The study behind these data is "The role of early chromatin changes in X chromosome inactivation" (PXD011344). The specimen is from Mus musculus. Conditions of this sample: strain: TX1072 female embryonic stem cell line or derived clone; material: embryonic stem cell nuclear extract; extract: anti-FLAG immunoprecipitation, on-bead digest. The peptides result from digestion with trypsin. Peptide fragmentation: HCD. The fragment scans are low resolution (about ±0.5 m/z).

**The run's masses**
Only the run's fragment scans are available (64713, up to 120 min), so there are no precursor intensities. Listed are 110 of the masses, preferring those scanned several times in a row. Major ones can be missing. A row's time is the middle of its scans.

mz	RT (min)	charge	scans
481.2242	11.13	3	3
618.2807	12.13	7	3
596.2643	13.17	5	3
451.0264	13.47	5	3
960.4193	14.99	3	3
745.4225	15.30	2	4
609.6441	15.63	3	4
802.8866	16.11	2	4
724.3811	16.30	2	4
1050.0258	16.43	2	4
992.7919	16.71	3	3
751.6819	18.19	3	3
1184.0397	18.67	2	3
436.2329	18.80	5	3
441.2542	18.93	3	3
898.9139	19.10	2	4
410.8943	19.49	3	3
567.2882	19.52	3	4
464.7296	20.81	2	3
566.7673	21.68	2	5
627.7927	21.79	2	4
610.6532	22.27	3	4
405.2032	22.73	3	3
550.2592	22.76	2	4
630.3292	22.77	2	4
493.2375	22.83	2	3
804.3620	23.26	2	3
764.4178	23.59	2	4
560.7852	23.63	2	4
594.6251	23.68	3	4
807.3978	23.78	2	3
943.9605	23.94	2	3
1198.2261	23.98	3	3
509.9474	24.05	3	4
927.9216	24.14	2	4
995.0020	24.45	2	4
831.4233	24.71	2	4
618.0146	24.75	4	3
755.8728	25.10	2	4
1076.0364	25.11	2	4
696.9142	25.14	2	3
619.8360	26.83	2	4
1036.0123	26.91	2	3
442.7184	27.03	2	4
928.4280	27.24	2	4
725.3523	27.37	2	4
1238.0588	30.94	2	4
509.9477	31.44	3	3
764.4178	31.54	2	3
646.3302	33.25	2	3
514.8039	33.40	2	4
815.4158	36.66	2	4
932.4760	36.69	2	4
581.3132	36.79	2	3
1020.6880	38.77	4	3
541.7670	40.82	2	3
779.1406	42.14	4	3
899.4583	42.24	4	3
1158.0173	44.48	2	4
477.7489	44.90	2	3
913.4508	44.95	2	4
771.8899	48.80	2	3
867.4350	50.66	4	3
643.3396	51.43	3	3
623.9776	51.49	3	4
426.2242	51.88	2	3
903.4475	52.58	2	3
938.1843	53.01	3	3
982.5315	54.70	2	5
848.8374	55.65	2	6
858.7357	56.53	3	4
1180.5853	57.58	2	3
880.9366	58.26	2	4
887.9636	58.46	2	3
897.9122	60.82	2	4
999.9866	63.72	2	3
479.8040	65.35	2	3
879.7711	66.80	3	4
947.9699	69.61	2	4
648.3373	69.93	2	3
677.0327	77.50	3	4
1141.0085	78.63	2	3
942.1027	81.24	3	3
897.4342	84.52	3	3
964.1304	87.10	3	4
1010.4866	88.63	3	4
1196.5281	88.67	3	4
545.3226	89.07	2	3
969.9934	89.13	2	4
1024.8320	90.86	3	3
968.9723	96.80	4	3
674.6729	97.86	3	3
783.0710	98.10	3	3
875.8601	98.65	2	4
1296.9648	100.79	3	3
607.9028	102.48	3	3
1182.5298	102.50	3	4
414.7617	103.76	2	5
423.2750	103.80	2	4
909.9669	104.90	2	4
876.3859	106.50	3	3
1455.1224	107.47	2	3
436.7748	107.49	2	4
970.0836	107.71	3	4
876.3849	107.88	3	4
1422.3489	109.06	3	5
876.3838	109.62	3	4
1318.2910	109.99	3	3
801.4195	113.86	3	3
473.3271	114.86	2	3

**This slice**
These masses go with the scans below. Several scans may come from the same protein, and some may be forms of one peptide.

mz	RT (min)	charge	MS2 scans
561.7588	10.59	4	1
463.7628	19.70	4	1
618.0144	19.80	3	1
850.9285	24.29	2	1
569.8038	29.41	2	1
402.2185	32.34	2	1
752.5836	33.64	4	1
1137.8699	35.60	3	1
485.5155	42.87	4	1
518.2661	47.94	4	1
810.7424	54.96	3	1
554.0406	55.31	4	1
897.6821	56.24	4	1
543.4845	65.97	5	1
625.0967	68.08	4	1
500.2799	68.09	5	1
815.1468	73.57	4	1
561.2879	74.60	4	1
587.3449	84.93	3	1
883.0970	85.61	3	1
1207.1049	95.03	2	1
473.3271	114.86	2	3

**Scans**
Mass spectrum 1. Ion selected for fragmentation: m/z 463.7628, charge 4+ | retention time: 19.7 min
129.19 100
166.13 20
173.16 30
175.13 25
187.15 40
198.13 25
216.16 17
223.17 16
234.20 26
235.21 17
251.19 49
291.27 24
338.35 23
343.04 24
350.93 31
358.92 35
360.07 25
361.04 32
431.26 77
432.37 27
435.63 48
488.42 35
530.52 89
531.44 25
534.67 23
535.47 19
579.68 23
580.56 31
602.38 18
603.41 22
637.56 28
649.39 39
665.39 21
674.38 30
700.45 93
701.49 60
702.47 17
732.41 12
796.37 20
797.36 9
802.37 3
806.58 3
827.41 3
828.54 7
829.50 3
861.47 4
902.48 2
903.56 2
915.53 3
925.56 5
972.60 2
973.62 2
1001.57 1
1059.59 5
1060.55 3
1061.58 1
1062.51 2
Likeliest peptide: LHSLKDVSGSKPDLSLR
Certainty: 99%
Other possibilities: none in contention
Annotated peaks: y1+ 175.13; a2+ 223.17; b2+ 251.19; b3+ 338.35; y6++ 350.93; y4+ 488.42; y10++ 530.52; y15+++ 534.67; y11++ or b5+ 579.68; y5+ 603.41; y12++ 637.56; y6+ 700.45; y7+ 828.54; y7+ 13C 829.50; y8+ 915.53; y9+ 972.60; y10+ 1059.59; y10+ 13C 1060.55

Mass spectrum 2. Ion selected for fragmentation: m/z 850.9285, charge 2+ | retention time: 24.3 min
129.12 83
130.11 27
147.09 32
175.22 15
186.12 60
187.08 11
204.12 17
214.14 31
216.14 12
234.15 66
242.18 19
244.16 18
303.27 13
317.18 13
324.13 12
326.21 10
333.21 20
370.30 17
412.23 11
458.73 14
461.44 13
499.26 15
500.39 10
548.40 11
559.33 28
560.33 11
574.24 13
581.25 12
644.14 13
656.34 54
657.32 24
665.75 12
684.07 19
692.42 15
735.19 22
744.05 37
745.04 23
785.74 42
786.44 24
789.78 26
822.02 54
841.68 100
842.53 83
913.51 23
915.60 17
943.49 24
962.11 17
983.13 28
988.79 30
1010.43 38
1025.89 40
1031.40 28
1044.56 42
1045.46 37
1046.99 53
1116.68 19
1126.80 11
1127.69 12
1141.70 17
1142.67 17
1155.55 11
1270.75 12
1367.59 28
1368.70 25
Likeliest peptide: NVSEELDRTPPEVSK selected as M+1
Certainty: 90%
Other possibilities: QSVSGTPEENAASAKPK 5%
More than one peptide fits the precursor and some of the fragments.
Annotated peaks (top candidate): y1-H2O+ 129.12; y1+ 147.09; a2+ 186.12; b2+ 214.14; y2-H2O+ 216.14; y2+ 234.15; y3+ 333.21; b4-H2O+ 412.23; y5+ or b5+ 559.33; y6+ 656.34; y6+ 13C 657.32; y13++ 744.05; precursor-H2O++ 841.68; y8+ 913.51; b8+ 943.49; b9+ 1044.56; y10+ 1141.70; y11+ 1270.75; b12+ 1367.59; b12+ 13C 1368.70

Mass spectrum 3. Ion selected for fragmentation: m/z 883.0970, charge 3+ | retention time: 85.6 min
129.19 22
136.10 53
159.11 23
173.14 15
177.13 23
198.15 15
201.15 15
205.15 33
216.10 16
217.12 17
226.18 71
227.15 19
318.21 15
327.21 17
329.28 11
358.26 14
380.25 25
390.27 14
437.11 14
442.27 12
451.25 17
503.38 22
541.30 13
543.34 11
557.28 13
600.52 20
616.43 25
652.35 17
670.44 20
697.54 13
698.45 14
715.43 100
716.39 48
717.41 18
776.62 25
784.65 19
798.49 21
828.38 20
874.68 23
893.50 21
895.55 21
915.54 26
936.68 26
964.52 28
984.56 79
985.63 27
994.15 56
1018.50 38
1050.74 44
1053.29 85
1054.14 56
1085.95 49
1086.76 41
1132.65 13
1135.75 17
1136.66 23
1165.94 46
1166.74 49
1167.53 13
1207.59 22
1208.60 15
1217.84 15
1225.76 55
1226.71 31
Likeliest peptide: GFLPQPQQKDFDDLCSLPDLNEK
Certainty: 90%
Other possibilities: none in contention
Annotated peaks: y1-H2O+ 129.19; a2+ 177.13; b2+ 205.15; b3+ 318.21; y6++ 358.26; y3+ 390.27; y4+ 503.38; b5+ 543.34; y6-NH3+ 698.45; y6+ 715.43; y6+ 13C 716.39; y7+ 828.38; y8+ 915.54; y9+ 1018.50; y18++ 1053.29; y20++ 1165.94

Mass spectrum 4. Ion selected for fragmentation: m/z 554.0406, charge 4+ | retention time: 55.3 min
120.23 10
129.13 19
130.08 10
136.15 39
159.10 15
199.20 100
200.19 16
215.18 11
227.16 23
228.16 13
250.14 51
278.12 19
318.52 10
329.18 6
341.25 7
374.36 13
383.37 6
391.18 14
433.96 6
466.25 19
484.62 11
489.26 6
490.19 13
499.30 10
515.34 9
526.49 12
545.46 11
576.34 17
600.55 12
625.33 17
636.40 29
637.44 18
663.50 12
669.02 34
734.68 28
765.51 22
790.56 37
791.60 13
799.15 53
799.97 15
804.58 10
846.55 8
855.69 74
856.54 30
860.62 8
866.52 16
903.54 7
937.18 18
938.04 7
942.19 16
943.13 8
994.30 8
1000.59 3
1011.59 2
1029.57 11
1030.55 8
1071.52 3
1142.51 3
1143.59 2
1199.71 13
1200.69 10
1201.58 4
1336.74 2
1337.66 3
Likeliest peptide: LINYIEMHGLYTEGIYRK
Certainty: 99%
Other possibilities: none in contention
Annotated peaks: y1-H2O+ 129.13; Imm-Y 136.15; a2+ 199.20; b2+ 227.16; b3+ 341.25; y6++ 383.37; y7++ 433.96; y3+ 466.25; y12+++ 490.19; y8++ 515.34; y10++ 600.55; y15+++ 625.33; y5+ 636.40; y11++ 669.02; y12++ 734.68; y6+ 765.51; y13++ 799.15; y14-H2O++ 846.55; y14++ 855.69; y7+ 866.52; y15++ 937.18; y16++ 994.30; y8-H2O+ 1011.59; y8+ 1029.57; y8+ 13C 1030.55; b9+ 1071.52; y9+ 1142.51; y9+ 13C 1143.59; y10+ 1199.71; y10+ 13C 1200.69; y11+ 1336.74

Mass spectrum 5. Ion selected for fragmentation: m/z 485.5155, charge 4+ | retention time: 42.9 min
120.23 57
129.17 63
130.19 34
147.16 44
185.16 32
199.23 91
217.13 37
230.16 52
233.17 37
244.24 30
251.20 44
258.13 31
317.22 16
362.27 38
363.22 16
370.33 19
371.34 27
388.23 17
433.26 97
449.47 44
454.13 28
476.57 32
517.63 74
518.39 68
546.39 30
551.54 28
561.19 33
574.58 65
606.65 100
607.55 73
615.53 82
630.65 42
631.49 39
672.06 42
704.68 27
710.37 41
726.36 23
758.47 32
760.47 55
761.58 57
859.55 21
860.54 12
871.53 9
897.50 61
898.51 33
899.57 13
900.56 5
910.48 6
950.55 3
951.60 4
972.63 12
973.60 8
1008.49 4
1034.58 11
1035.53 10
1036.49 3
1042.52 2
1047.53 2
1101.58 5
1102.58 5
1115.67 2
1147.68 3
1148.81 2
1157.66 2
Likeliest peptide: TQSTNFLIHHLTALSQK
Certainty: 98%
Other possibilities: none in contention
Annotated peaks: Imm-F 120.23; y1-H2O+ 129.17; y1+ 147.16; b2+ 230.16; b3+ 317.22; y3+ 362.27; y8++ 449.47; y5+ 546.39; y10++ 574.58; y12++ 704.68; y7+ 760.47; y13++ 761.58; y16-H2O++ 910.48; y9+ 1034.58; b9+ 1042.52; y10+ 1147.68; y10+ 13C 1148.81

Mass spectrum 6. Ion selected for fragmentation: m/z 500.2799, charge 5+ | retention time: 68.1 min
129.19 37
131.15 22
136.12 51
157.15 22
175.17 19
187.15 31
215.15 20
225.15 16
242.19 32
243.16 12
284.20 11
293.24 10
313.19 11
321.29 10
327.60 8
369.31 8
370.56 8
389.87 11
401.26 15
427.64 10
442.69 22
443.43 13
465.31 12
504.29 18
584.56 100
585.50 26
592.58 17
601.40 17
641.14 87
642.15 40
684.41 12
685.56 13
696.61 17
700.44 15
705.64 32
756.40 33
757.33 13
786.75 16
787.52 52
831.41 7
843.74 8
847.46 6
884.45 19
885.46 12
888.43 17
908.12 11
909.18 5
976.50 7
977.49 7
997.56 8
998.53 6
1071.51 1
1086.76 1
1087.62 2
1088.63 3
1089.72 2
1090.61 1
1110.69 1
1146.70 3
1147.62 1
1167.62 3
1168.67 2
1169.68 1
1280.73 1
Likeliest peptide: LQAIEKELYELGLLKDHSLER
Certainty: 99%
Other possibilities: none in contention
Annotated peaks: Imm-Y 136.12; y1-H2O+ or b3++ 157.15; y1+ 175.17; b2-NH3+ 225.15; b2+ 242.19; b3+ 313.19; y5++ 321.29; y10+++ 389.87; y11+++ 427.64; y7++ 442.69; y4+ 504.29; y10++ 584.56; y11++ 641.14; b12-H2O++ or y17-H2O+++ 685.56; y12-H2O++ 696.61; y12++ 705.64; y6+ 756.40; y6+ 13C 757.33; y13++ 786.75; y14++ 843.74; y7+ 884.45; y7+ 13C 885.46; y15++ 908.12; y8+ 997.56; y8+ 13C 998.53; b9+ 1088.63; b9+ 13C 1089.72; y9+ 1110.69; y10+ 1167.62; y10+ 13C 1168.67; y11+ 1280.73

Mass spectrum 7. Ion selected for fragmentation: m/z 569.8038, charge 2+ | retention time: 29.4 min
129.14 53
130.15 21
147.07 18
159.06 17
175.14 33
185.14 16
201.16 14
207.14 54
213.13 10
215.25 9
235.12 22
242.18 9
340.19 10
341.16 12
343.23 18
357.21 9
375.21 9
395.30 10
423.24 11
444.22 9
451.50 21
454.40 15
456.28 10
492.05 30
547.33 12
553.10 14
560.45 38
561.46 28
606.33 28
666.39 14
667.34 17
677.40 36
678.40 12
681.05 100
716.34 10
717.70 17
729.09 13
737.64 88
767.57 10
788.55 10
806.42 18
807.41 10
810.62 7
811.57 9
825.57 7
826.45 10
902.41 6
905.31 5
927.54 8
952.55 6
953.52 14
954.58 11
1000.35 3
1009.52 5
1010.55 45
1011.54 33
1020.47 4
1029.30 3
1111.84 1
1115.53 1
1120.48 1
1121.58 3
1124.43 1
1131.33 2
Likeliest peptide: KGFEAGGFLGR
Certainty: 99%
Other possibilities: none in contention
Annotated peaks: y1+ 175.14; b4-H2O+ 444.22; b9++ 454.40; precursor-H2O++ 560.45; y6+ 606.33; y7+ 677.40; y7+ 13C 678.40; y8+ 806.42; y8+ 13C 807.41; y9+ 953.52; y10+ 1010.55; y10+ 13C 1011.54

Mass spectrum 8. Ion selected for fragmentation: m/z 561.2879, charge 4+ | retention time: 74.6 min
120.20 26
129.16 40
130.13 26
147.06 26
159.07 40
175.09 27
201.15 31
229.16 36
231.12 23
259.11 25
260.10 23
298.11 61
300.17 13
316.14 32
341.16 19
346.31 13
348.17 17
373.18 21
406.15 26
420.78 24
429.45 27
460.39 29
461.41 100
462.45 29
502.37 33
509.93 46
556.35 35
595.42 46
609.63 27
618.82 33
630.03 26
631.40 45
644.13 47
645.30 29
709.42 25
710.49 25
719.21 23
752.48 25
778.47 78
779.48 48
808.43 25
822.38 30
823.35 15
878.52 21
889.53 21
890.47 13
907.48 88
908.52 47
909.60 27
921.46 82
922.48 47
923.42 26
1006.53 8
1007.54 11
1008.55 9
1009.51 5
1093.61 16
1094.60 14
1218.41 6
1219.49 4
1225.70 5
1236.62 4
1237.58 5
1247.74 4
Likeliest peptide: KHPNEICVPMSVEFEELLK
Certainty: 99%
Other possibilities: none in contention
Annotated peaks: Imm-F 120.20; y1-H2O+ 129.16; y1+ 147.06; y5++ 316.14; y3+ 373.18; b8++ 461.41; y4+ 502.37; b9++ 509.93; b11++ 618.82; y5+ 631.40; y6+ 778.47; y6+ 13C 779.48; b7+ 822.38; b7+ 13C 823.35; y7-H2O+ 889.53; y7+ 907.48; y7+ 13C 908.52; b8+ 921.46; b8+ 13C 922.48; y8+ 1006.53; y9+ 1093.61; b11+ 1236.62

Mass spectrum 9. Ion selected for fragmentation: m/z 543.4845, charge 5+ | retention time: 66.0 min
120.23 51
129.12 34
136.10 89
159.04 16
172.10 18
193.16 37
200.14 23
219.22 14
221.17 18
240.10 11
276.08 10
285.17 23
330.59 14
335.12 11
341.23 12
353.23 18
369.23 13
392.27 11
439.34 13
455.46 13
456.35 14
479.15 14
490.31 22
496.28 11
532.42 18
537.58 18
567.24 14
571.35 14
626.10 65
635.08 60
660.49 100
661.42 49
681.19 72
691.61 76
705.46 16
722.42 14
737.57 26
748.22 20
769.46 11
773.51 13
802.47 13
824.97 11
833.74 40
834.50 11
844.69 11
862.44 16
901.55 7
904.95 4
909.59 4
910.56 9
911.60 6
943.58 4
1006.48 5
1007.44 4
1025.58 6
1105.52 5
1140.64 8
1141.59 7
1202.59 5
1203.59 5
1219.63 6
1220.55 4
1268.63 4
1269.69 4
Likeliest peptide: KYFQNFGYGNIIQDDHIPFLRK
Certainty: 99%
Other possibilities: none in contention
Annotated peaks: Imm-F 120.23; y1-H2O+ 129.12; Imm-Y 136.10; y2-H2O+ 285.17; b5++ 341.23; b3+ 439.34; b4+ 567.24; y10++ 635.08; y5+ 660.49; y5+ 13C 661.42; b5+ 681.19; y11++ 691.61; y12++ 748.22; y6+ 773.51; y14++ 833.74; y21+++ 862.44; y7+ 910.56; y7+ 13C 911.60; y16++ 943.58; y8+ 1025.58; b9+ 1105.52; y9+ 1140.64; y9+ 13C 1141.59; b10+ 1219.63; b10+ 13C 1220.55; y10+ 1268.63; y10+ 13C 1269.69

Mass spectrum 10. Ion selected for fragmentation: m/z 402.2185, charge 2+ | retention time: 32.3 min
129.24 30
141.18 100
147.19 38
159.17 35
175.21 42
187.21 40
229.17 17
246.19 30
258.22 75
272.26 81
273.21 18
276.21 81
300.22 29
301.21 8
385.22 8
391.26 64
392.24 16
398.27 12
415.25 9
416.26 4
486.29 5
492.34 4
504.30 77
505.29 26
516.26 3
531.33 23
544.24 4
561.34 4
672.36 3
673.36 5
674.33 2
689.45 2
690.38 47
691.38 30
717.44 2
Likeliest peptide: unassigned

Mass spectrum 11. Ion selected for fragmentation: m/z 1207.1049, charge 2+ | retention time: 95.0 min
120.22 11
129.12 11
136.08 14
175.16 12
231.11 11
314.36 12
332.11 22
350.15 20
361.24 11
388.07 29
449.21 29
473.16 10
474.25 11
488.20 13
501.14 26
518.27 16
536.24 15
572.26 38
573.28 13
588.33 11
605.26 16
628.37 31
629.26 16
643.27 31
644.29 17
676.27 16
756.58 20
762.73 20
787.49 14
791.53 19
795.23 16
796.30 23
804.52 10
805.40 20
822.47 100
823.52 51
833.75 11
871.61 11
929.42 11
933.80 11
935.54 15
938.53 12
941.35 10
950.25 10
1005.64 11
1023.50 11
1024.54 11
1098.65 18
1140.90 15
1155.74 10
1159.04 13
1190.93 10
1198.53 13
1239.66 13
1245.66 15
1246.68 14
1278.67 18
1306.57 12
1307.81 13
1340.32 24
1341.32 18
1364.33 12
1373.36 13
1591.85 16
Likeliest peptide: DSFVSSSLPTFFYIPHQEALK
Certainty: 90%
Other possibilities: none in contention
Annotated peaks: Imm-F 120.22; y1-H2O+ 129.12; Imm-Y 136.08; a2+ 175.16; b3-H2O+ 332.11; b3+ 350.15; b4+ 449.21; b5-H2O+ 518.27; b5+ 536.24; y5+ 588.33; b6-H2O+ 605.26; y7-H2O+ 804.52; b8-H2O+ or y7-NH3+ 805.40; y7+ 822.47; y7+ 13C 823.52; y8+ 935.54; y9+ 1098.65; y10+ 1245.66; y10+ 13C 1246.68; b14+ 1591.85

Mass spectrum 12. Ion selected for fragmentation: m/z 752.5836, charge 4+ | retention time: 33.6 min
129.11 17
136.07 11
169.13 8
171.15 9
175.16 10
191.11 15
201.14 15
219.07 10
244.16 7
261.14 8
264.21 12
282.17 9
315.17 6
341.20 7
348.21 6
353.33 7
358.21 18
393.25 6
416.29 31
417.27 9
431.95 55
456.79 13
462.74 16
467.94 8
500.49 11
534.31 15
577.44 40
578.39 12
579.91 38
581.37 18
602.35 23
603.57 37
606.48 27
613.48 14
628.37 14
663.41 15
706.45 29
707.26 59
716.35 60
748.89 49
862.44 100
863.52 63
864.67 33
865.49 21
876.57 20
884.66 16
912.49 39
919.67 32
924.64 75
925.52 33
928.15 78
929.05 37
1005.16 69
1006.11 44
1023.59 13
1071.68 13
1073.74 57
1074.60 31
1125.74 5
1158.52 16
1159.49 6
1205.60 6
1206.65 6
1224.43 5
Likeliest peptide: RYVDEYRNDYMGYEPGHPYGEPGSR
Certainty: 90%
Other possibilities: none in contention
Annotated peaks: a1+ 129.11; Imm-Y 136.07; y1+ 175.16; y2-H2O+ 244.16; y4+ 416.29; y4+ 13C 417.27; y8++ 431.95; y9++ 500.49; b4+ 534.31; y11++ 577.44; y6+ 602.35; b9++ 606.48; b5+ 663.41; b17+++ 716.35; y8+ 862.44; b14++ 928.15; b16++ 1005.16; b17++ 1073.74

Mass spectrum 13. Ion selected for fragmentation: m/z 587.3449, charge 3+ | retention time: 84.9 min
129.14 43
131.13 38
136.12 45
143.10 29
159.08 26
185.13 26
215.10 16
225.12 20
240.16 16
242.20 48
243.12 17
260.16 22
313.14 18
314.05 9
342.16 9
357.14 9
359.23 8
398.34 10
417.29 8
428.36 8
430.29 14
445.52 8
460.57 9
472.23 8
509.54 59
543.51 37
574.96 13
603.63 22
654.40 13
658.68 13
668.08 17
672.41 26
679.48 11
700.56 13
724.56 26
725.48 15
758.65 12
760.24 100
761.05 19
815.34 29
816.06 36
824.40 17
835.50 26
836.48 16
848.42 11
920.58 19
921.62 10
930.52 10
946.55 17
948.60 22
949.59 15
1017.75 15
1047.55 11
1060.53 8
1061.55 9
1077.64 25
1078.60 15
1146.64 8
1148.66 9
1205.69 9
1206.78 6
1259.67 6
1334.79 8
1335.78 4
Against scan 6, this peptide measures about 737.35 Da lighter. The peaks in common include scan 6's b2+ and b3+. Moved by the same mass: scan 6's y8+ to 260.16 (y2+ here), y10+ to 430.29 (y4+ here), y11+ to 543.51 (y5+ here).
Likeliest peptide: LQAIEKELYELGLLK
Certainty: 99%
Other possibilities: none in contention
Annotated peaks: y1-H2O+ 129.14; Imm-Y 136.12; b2-NH3+ 225.12; b2+ 242.20; y2+ 260.16; b3+ 313.14; b6++ 342.16; y4+ 430.29; y11+++ 445.52; y5+ 543.51; y10++ 603.63; y6-H2O+ 654.40; y11++ 668.08; y6+ 672.41; y12++ 724.56; y13++ 760.24; y14++ 824.40; y7+ 835.50; y7+ 13C 836.48; y8+ 948.60; y8+ 13C 949.59; y9+ 1077.64; y9+ 13C 1078.60; y10+ 1205.69; y10+ 13C 1206.78; y11+ 1334.79; y11+ 13C 1335.78

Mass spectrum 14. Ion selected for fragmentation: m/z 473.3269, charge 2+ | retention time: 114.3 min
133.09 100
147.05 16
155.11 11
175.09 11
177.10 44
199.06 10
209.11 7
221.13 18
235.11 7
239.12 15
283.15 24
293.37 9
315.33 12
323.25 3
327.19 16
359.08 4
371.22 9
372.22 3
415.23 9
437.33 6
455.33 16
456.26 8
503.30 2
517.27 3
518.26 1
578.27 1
Likeliest peptide: unidentified

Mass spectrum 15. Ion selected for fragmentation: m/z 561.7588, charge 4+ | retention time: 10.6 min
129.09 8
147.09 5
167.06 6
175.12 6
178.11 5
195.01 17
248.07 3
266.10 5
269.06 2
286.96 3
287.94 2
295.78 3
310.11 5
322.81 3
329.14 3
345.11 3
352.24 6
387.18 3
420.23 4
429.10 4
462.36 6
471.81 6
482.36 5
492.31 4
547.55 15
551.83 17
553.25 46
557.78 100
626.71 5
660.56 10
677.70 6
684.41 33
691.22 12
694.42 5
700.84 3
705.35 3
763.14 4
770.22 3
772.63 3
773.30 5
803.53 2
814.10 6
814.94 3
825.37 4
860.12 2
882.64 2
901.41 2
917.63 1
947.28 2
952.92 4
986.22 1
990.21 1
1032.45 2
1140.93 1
Likeliest peptide: GHASGAHSNQHQMKEHSSWK
Certainty: 99%
Other possibilities: none in contention
Annotated peaks: y1-H2O+ 129.09; y1+ 147.09; b2+ 195.01; b3-H2O+ 248.07; b3+ 266.10; y5++ 322.81; y6++ 387.18; y3+ 420.23; y17+++ 660.56; y18+++ 684.41; b8+ 705.35; y6+ 773.30; y13++ 814.10; y7+ 901.41; b10+ 947.28; y8+ 1032.45

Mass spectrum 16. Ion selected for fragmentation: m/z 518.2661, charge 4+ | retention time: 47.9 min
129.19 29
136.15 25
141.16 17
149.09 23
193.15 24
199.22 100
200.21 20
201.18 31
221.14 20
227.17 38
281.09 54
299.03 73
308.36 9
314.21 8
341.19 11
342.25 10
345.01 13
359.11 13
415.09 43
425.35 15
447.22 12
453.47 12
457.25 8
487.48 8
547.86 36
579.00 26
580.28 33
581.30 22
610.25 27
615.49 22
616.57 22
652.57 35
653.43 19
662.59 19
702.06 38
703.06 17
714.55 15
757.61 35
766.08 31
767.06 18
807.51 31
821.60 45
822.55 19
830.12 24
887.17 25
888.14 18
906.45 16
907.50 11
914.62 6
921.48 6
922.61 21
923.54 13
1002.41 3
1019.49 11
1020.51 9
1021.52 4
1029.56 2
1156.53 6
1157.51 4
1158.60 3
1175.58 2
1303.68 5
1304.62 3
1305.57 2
Likeliest peptide: DIPWASFPLRPTQSDSPR
Certainty: 90%
Other possibilities: none in contention
Annotated peaks: a2+ 201.18; y5++ 281.09; y3-H2O+ 341.19; y3+ 359.11; y4-NH3+ 457.25; y10++ 579.00; y17+++ 652.57; y8+ 887.17; y8+ 13C 888.14; b8+ 914.62; y16++ 921.48; y10+ 1156.53; y10+ 13C 1157.51

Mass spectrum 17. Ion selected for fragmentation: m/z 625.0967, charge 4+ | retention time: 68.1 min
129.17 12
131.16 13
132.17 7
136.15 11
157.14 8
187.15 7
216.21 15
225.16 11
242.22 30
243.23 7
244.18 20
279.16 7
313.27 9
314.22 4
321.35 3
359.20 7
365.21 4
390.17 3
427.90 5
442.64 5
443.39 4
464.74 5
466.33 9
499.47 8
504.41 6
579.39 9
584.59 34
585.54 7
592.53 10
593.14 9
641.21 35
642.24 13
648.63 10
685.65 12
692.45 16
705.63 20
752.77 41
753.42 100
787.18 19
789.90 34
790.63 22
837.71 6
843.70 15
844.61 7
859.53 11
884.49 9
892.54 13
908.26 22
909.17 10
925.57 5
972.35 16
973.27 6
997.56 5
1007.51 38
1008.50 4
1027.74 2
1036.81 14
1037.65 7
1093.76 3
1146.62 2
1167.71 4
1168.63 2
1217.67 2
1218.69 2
The same neutral mass as scan 6, in a different charge state and at about the same time. Shared peaks include scan 6's y10+, y10++, y10+++, y11+++, y12++, y13++, y14++ and y15++.
Likeliest peptide: LQAIEKELYELGLLKDHSLER
Certainty: 99%
Other possibilities: none in contention
Annotated peaks: Imm-Y 136.15; y1-H2O+ or b3++ 157.14; b2-NH3+ 225.16; b2+ 242.22; b3+ 313.27; y5++ 321.35; y10+++ 390.17; y11+++ 427.90; y7++ 442.64; y8++ 499.47; y4+ 504.41; y10++ 584.59; y5+ or y11++ 641.21; y16+++ 648.63; y12++ 705.63; y19+++ 752.77; y13++ 787.18; y14++ 843.70; y7+ 884.49; y15++ 908.26; b8+ 925.57; y16++ 972.35; y17-H2O++ 1027.74; y17++ 1036.81; y10+ 1167.71; y10+ 13C 1168.63; b10+ 1217.67; b10+ 13C 1218.69

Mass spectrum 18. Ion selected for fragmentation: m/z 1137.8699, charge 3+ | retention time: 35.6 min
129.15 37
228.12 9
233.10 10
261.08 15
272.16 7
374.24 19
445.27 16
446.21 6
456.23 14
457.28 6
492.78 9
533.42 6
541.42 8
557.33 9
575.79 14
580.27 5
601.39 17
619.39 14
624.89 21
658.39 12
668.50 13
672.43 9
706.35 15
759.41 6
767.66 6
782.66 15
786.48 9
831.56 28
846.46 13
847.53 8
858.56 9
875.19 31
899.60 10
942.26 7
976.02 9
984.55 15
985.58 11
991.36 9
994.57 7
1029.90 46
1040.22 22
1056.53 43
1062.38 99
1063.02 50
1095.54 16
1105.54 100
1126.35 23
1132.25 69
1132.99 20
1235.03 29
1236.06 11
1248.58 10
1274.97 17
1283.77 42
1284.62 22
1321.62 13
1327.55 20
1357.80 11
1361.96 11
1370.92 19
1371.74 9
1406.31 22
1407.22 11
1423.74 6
Likeliest peptide: KVPYLASSPSTSDGGTDSPGTASPS(ph)PTKTTPSPR
Certainty: 95%
Other possibilities: none in contention
Annotated peaks: b2+ 228.12; y2+ 272.16; y4+ 456.23; y9++ 492.78; y5+ 557.33; b5+ 601.39; y12-H3PO4++ 619.39; y11++ 624.89; y6+ 658.39; y12++ 668.50; b6+ 672.43; b7+ 759.41; y16-H3PO4++ or y15++ 782.66; y7+ 786.48; y16++ 831.56; b8+ 846.46; b8+ 13C 847.53; y17++ 875.19; y9+ 984.55; y9+ 13C 985.58; b21-H2O++ 994.57; y31+++ or b22-H2O++ 1029.90; y21++ 1040.22; y32+++ 1062.38; y33+++ 1095.54; precursor-H3PO4+++ 1105.54; y25++ 1235.03; y11+ 1248.58; y26++ 1283.77; y28-H3PO4++ 1321.62; y27++ 1327.55; y28++ 1370.92; y29++ 1406.31

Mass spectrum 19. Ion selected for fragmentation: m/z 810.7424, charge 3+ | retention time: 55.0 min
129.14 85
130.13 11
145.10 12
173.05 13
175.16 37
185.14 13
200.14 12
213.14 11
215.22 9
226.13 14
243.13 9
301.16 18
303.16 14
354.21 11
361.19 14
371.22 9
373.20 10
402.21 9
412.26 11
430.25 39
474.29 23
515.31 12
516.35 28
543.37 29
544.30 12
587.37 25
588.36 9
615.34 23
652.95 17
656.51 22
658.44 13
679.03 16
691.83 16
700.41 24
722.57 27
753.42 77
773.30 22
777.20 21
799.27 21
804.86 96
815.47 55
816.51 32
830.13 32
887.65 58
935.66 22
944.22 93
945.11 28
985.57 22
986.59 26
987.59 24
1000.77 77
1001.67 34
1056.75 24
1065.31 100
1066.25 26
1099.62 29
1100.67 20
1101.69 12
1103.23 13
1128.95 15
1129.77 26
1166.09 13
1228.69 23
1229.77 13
Likeliest peptide: DARKACADATLSQITNN(deam)IDPVGR
Certainty: 35%
Other possibilities: DARKACADATLSQITN(deam)NIDPVGR 5%; other 60%
Too few site-determining ions to place the modification firmly.
Annotated peaks (top candidate): y1+ 175.16; b11+++ 373.20; b12+++ 402.21; y5+ 543.37; y5+ 13C 544.30; y6+ 656.51; b15++ 773.30; precursor-H2O+++ 804.86; b18-H2O++ 935.66; b10-H2O+ 985.57; y9+ 986.59; y10+ 1099.62; y10+ 13C 1100.67; b22++ 1128.95

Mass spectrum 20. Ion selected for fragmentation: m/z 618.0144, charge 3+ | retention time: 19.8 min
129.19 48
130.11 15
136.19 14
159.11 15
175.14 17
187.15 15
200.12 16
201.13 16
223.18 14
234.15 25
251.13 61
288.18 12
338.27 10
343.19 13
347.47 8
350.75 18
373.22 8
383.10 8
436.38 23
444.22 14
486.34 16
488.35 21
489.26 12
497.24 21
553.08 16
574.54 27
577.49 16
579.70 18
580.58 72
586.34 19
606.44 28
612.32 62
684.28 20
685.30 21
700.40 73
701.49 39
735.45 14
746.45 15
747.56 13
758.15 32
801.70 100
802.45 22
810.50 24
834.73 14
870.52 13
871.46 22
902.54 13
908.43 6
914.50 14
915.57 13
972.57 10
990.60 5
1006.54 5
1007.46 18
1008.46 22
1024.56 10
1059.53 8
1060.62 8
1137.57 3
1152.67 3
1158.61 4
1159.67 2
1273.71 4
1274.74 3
Same neutral mass as scan 1, at another charge and at about the same time. Shared peaks include that scan's b2+, b3+, y1+, y4+, y6+, y6++, y9+ and y10+.
Likeliest peptide: LHSLKDVSGSKPDLSLR
Certainty: 99%
Other possibilities: none in contention
Annotated peaks: y1+ 175.14; a2+ 223.18; b2+ 251.13; y2+ 288.18; b3+ 338.27; y6++ 350.75; y4+ 488.35; y11++ 579.70; y5-NH3+ 586.34; precursor-H2O+++ 612.32; y6+ 700.40; y14++ 758.15; y15++ 801.70; y7-H2O+ 810.50; y9+ 972.57; b10-H2O+ 1006.54; b10+ 1024.56; y10+ 1059.53; b11+ 1152.67; y11+ 1158.61; y11+ 13C 1159.67; y12+ 1273.71; y12+ 13C 1274.74

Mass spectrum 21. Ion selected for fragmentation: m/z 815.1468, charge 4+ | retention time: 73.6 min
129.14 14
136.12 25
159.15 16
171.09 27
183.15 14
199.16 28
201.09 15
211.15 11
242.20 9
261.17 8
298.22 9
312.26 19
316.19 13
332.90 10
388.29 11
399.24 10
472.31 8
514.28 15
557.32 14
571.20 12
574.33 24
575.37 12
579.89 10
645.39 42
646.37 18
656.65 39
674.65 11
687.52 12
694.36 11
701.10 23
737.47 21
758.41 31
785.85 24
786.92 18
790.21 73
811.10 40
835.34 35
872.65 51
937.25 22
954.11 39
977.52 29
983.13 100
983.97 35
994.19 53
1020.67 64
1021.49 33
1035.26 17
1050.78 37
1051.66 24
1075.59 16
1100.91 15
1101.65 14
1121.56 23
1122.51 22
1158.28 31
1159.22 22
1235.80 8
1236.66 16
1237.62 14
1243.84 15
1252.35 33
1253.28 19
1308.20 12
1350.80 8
Likeliest peptide: TPLSDLQGMNTLNEKNQHDTFDIAWNVR
Certainty: 99%
Other possibilities: none in contention
Annotated peaks: Imm-W 159.15; a2+ 171.09; b2+ 199.16; b3+ 312.26; y3+ 388.29; b4+ 399.24; b5+ 514.28; y4-NH3+ 557.32; y4+ 574.33; y5+ 645.39; y5+ 13C 646.37; y11++ 687.52; b7-H2O+ 737.47; y6+ 758.41; y21+++ 835.34; y14++ 872.65; y15++ 937.25; y24+++ 954.11; y25+++ 983.13; y16++ 994.19; y8+ or y26+++ 1020.67; y17++ 1050.78; y9+ 1121.56; y19++ 1158.28; y10+ 1236.66; y10+ 13C 1237.62; y21++ 1252.35

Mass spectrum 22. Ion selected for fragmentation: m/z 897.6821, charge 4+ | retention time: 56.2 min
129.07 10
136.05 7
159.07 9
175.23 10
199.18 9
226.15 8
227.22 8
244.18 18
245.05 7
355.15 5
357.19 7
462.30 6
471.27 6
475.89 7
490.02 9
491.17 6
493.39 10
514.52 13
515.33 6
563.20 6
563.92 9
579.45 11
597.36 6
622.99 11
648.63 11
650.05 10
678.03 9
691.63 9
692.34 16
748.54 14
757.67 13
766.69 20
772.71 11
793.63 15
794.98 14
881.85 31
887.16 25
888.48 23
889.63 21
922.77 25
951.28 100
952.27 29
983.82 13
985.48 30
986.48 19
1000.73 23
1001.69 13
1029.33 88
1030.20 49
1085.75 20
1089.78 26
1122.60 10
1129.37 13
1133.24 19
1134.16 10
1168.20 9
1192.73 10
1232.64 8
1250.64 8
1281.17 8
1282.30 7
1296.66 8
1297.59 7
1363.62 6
Likeliest peptide: SDSHGLGSSLTDSSSLGVGASCRPSSQPIMSQNLPK
Certainty: 90%
Other possibilities: none in contention
Annotated peaks: y1-H2O+ 129.07; y2-H2O+ 226.15; y2+ 244.18; y3+ 357.19; y4+ 471.27; y9++ 514.52; b12++ 579.45; b6+ 597.36; b13++ 622.99; b16++ 766.69; b17++ 794.98; y16++ or b28+++ 887.16; y17++ 922.77; y18++ 951.28; y19++ 1000.73; y20++ 1029.33; y21++ 1085.75; y22++ or y34+++ 1129.37; b27++ 1281.17

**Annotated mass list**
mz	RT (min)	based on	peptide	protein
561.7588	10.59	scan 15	GHASGAHSNQHQMKEHSSWK	Dtnb
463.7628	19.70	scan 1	LHSLKDVSGSKPDLSLR	Qpct
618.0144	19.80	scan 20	LHSLKDVSGSKPDLSLR	Qpct
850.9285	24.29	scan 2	NVSEELDRTPPEVSK selected as M+1	Sf3b3
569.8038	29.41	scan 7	KGFEAGGFLGR	Kctd3
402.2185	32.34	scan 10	unlabelled	-
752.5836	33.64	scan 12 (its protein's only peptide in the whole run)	RYVDEYRNDYMGYEPGHPYGEPGSR	Clk1 (rests on one peptide)
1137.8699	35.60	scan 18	KVPYLASSPSTSDGGTDSPGTASPS(ph)PTKTTPSPR	Kctd3
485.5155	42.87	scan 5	TQSTNFLIHHLTALSQK	Myo9a
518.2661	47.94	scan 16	DIPWASFPLRPTQSDSPR	Triobp
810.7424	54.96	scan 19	DARKACADATLSQITNN(deam)IDPVGR (only a guess)	Gnb1, if the peptide is right
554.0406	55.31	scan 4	LINYIEMHGLYTEGIYRK	Myo9a
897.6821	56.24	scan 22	SDSHGLGSSLTDSSSLGVGASCRPSSQPIMSQNLPK	Srgap2
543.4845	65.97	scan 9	KYFQNFGYGNIIQDDHIPFLRK	Qpct
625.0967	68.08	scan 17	LQAIEKELYELGLLKDHSLER	Qpct
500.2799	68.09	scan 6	LQAIEKELYELGLLKDHSLER	Qpct
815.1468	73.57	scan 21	TPLSDLQGMNTLNEKNQHDTFDIAWNVR	Myo9a
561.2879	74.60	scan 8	KHPNEICVPMSVEFEELLK	Sf3a3
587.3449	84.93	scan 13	LQAIEKELYELGLLK	Qpct
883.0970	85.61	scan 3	GFLPQPQQKDFDDLCSLPDLNEK	Myo9a
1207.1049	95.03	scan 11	DSFVSSSLPTFFYIPHQEALK	Myo9a
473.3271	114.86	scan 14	unlabelled	-

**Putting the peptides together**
- Scans 1, 6, 9, 13, 17 and 20: 4 peptides of Glutaminyl-peptide cyclotransferase (Qpct, Q9CYK2). These scans cover residues 179-195 and 272-314 of its 362 residues.
- Scans 3, 4, 5, 11 and 21: 5 peptides of Unconventional myosin-IXa (Myo9a, Q8C170). These scans cover residues 138-160, 246-262, 776-803, 1419-1439 and 2084-2101 of its 2542 residues.
- Scans 7 and 18: 2 peptides of BTB/POZ domain-containing protein KCTD3 (Kctd3, Q8BFX3). These scans cover residues 757-767 and 769-802 of its 815 residues.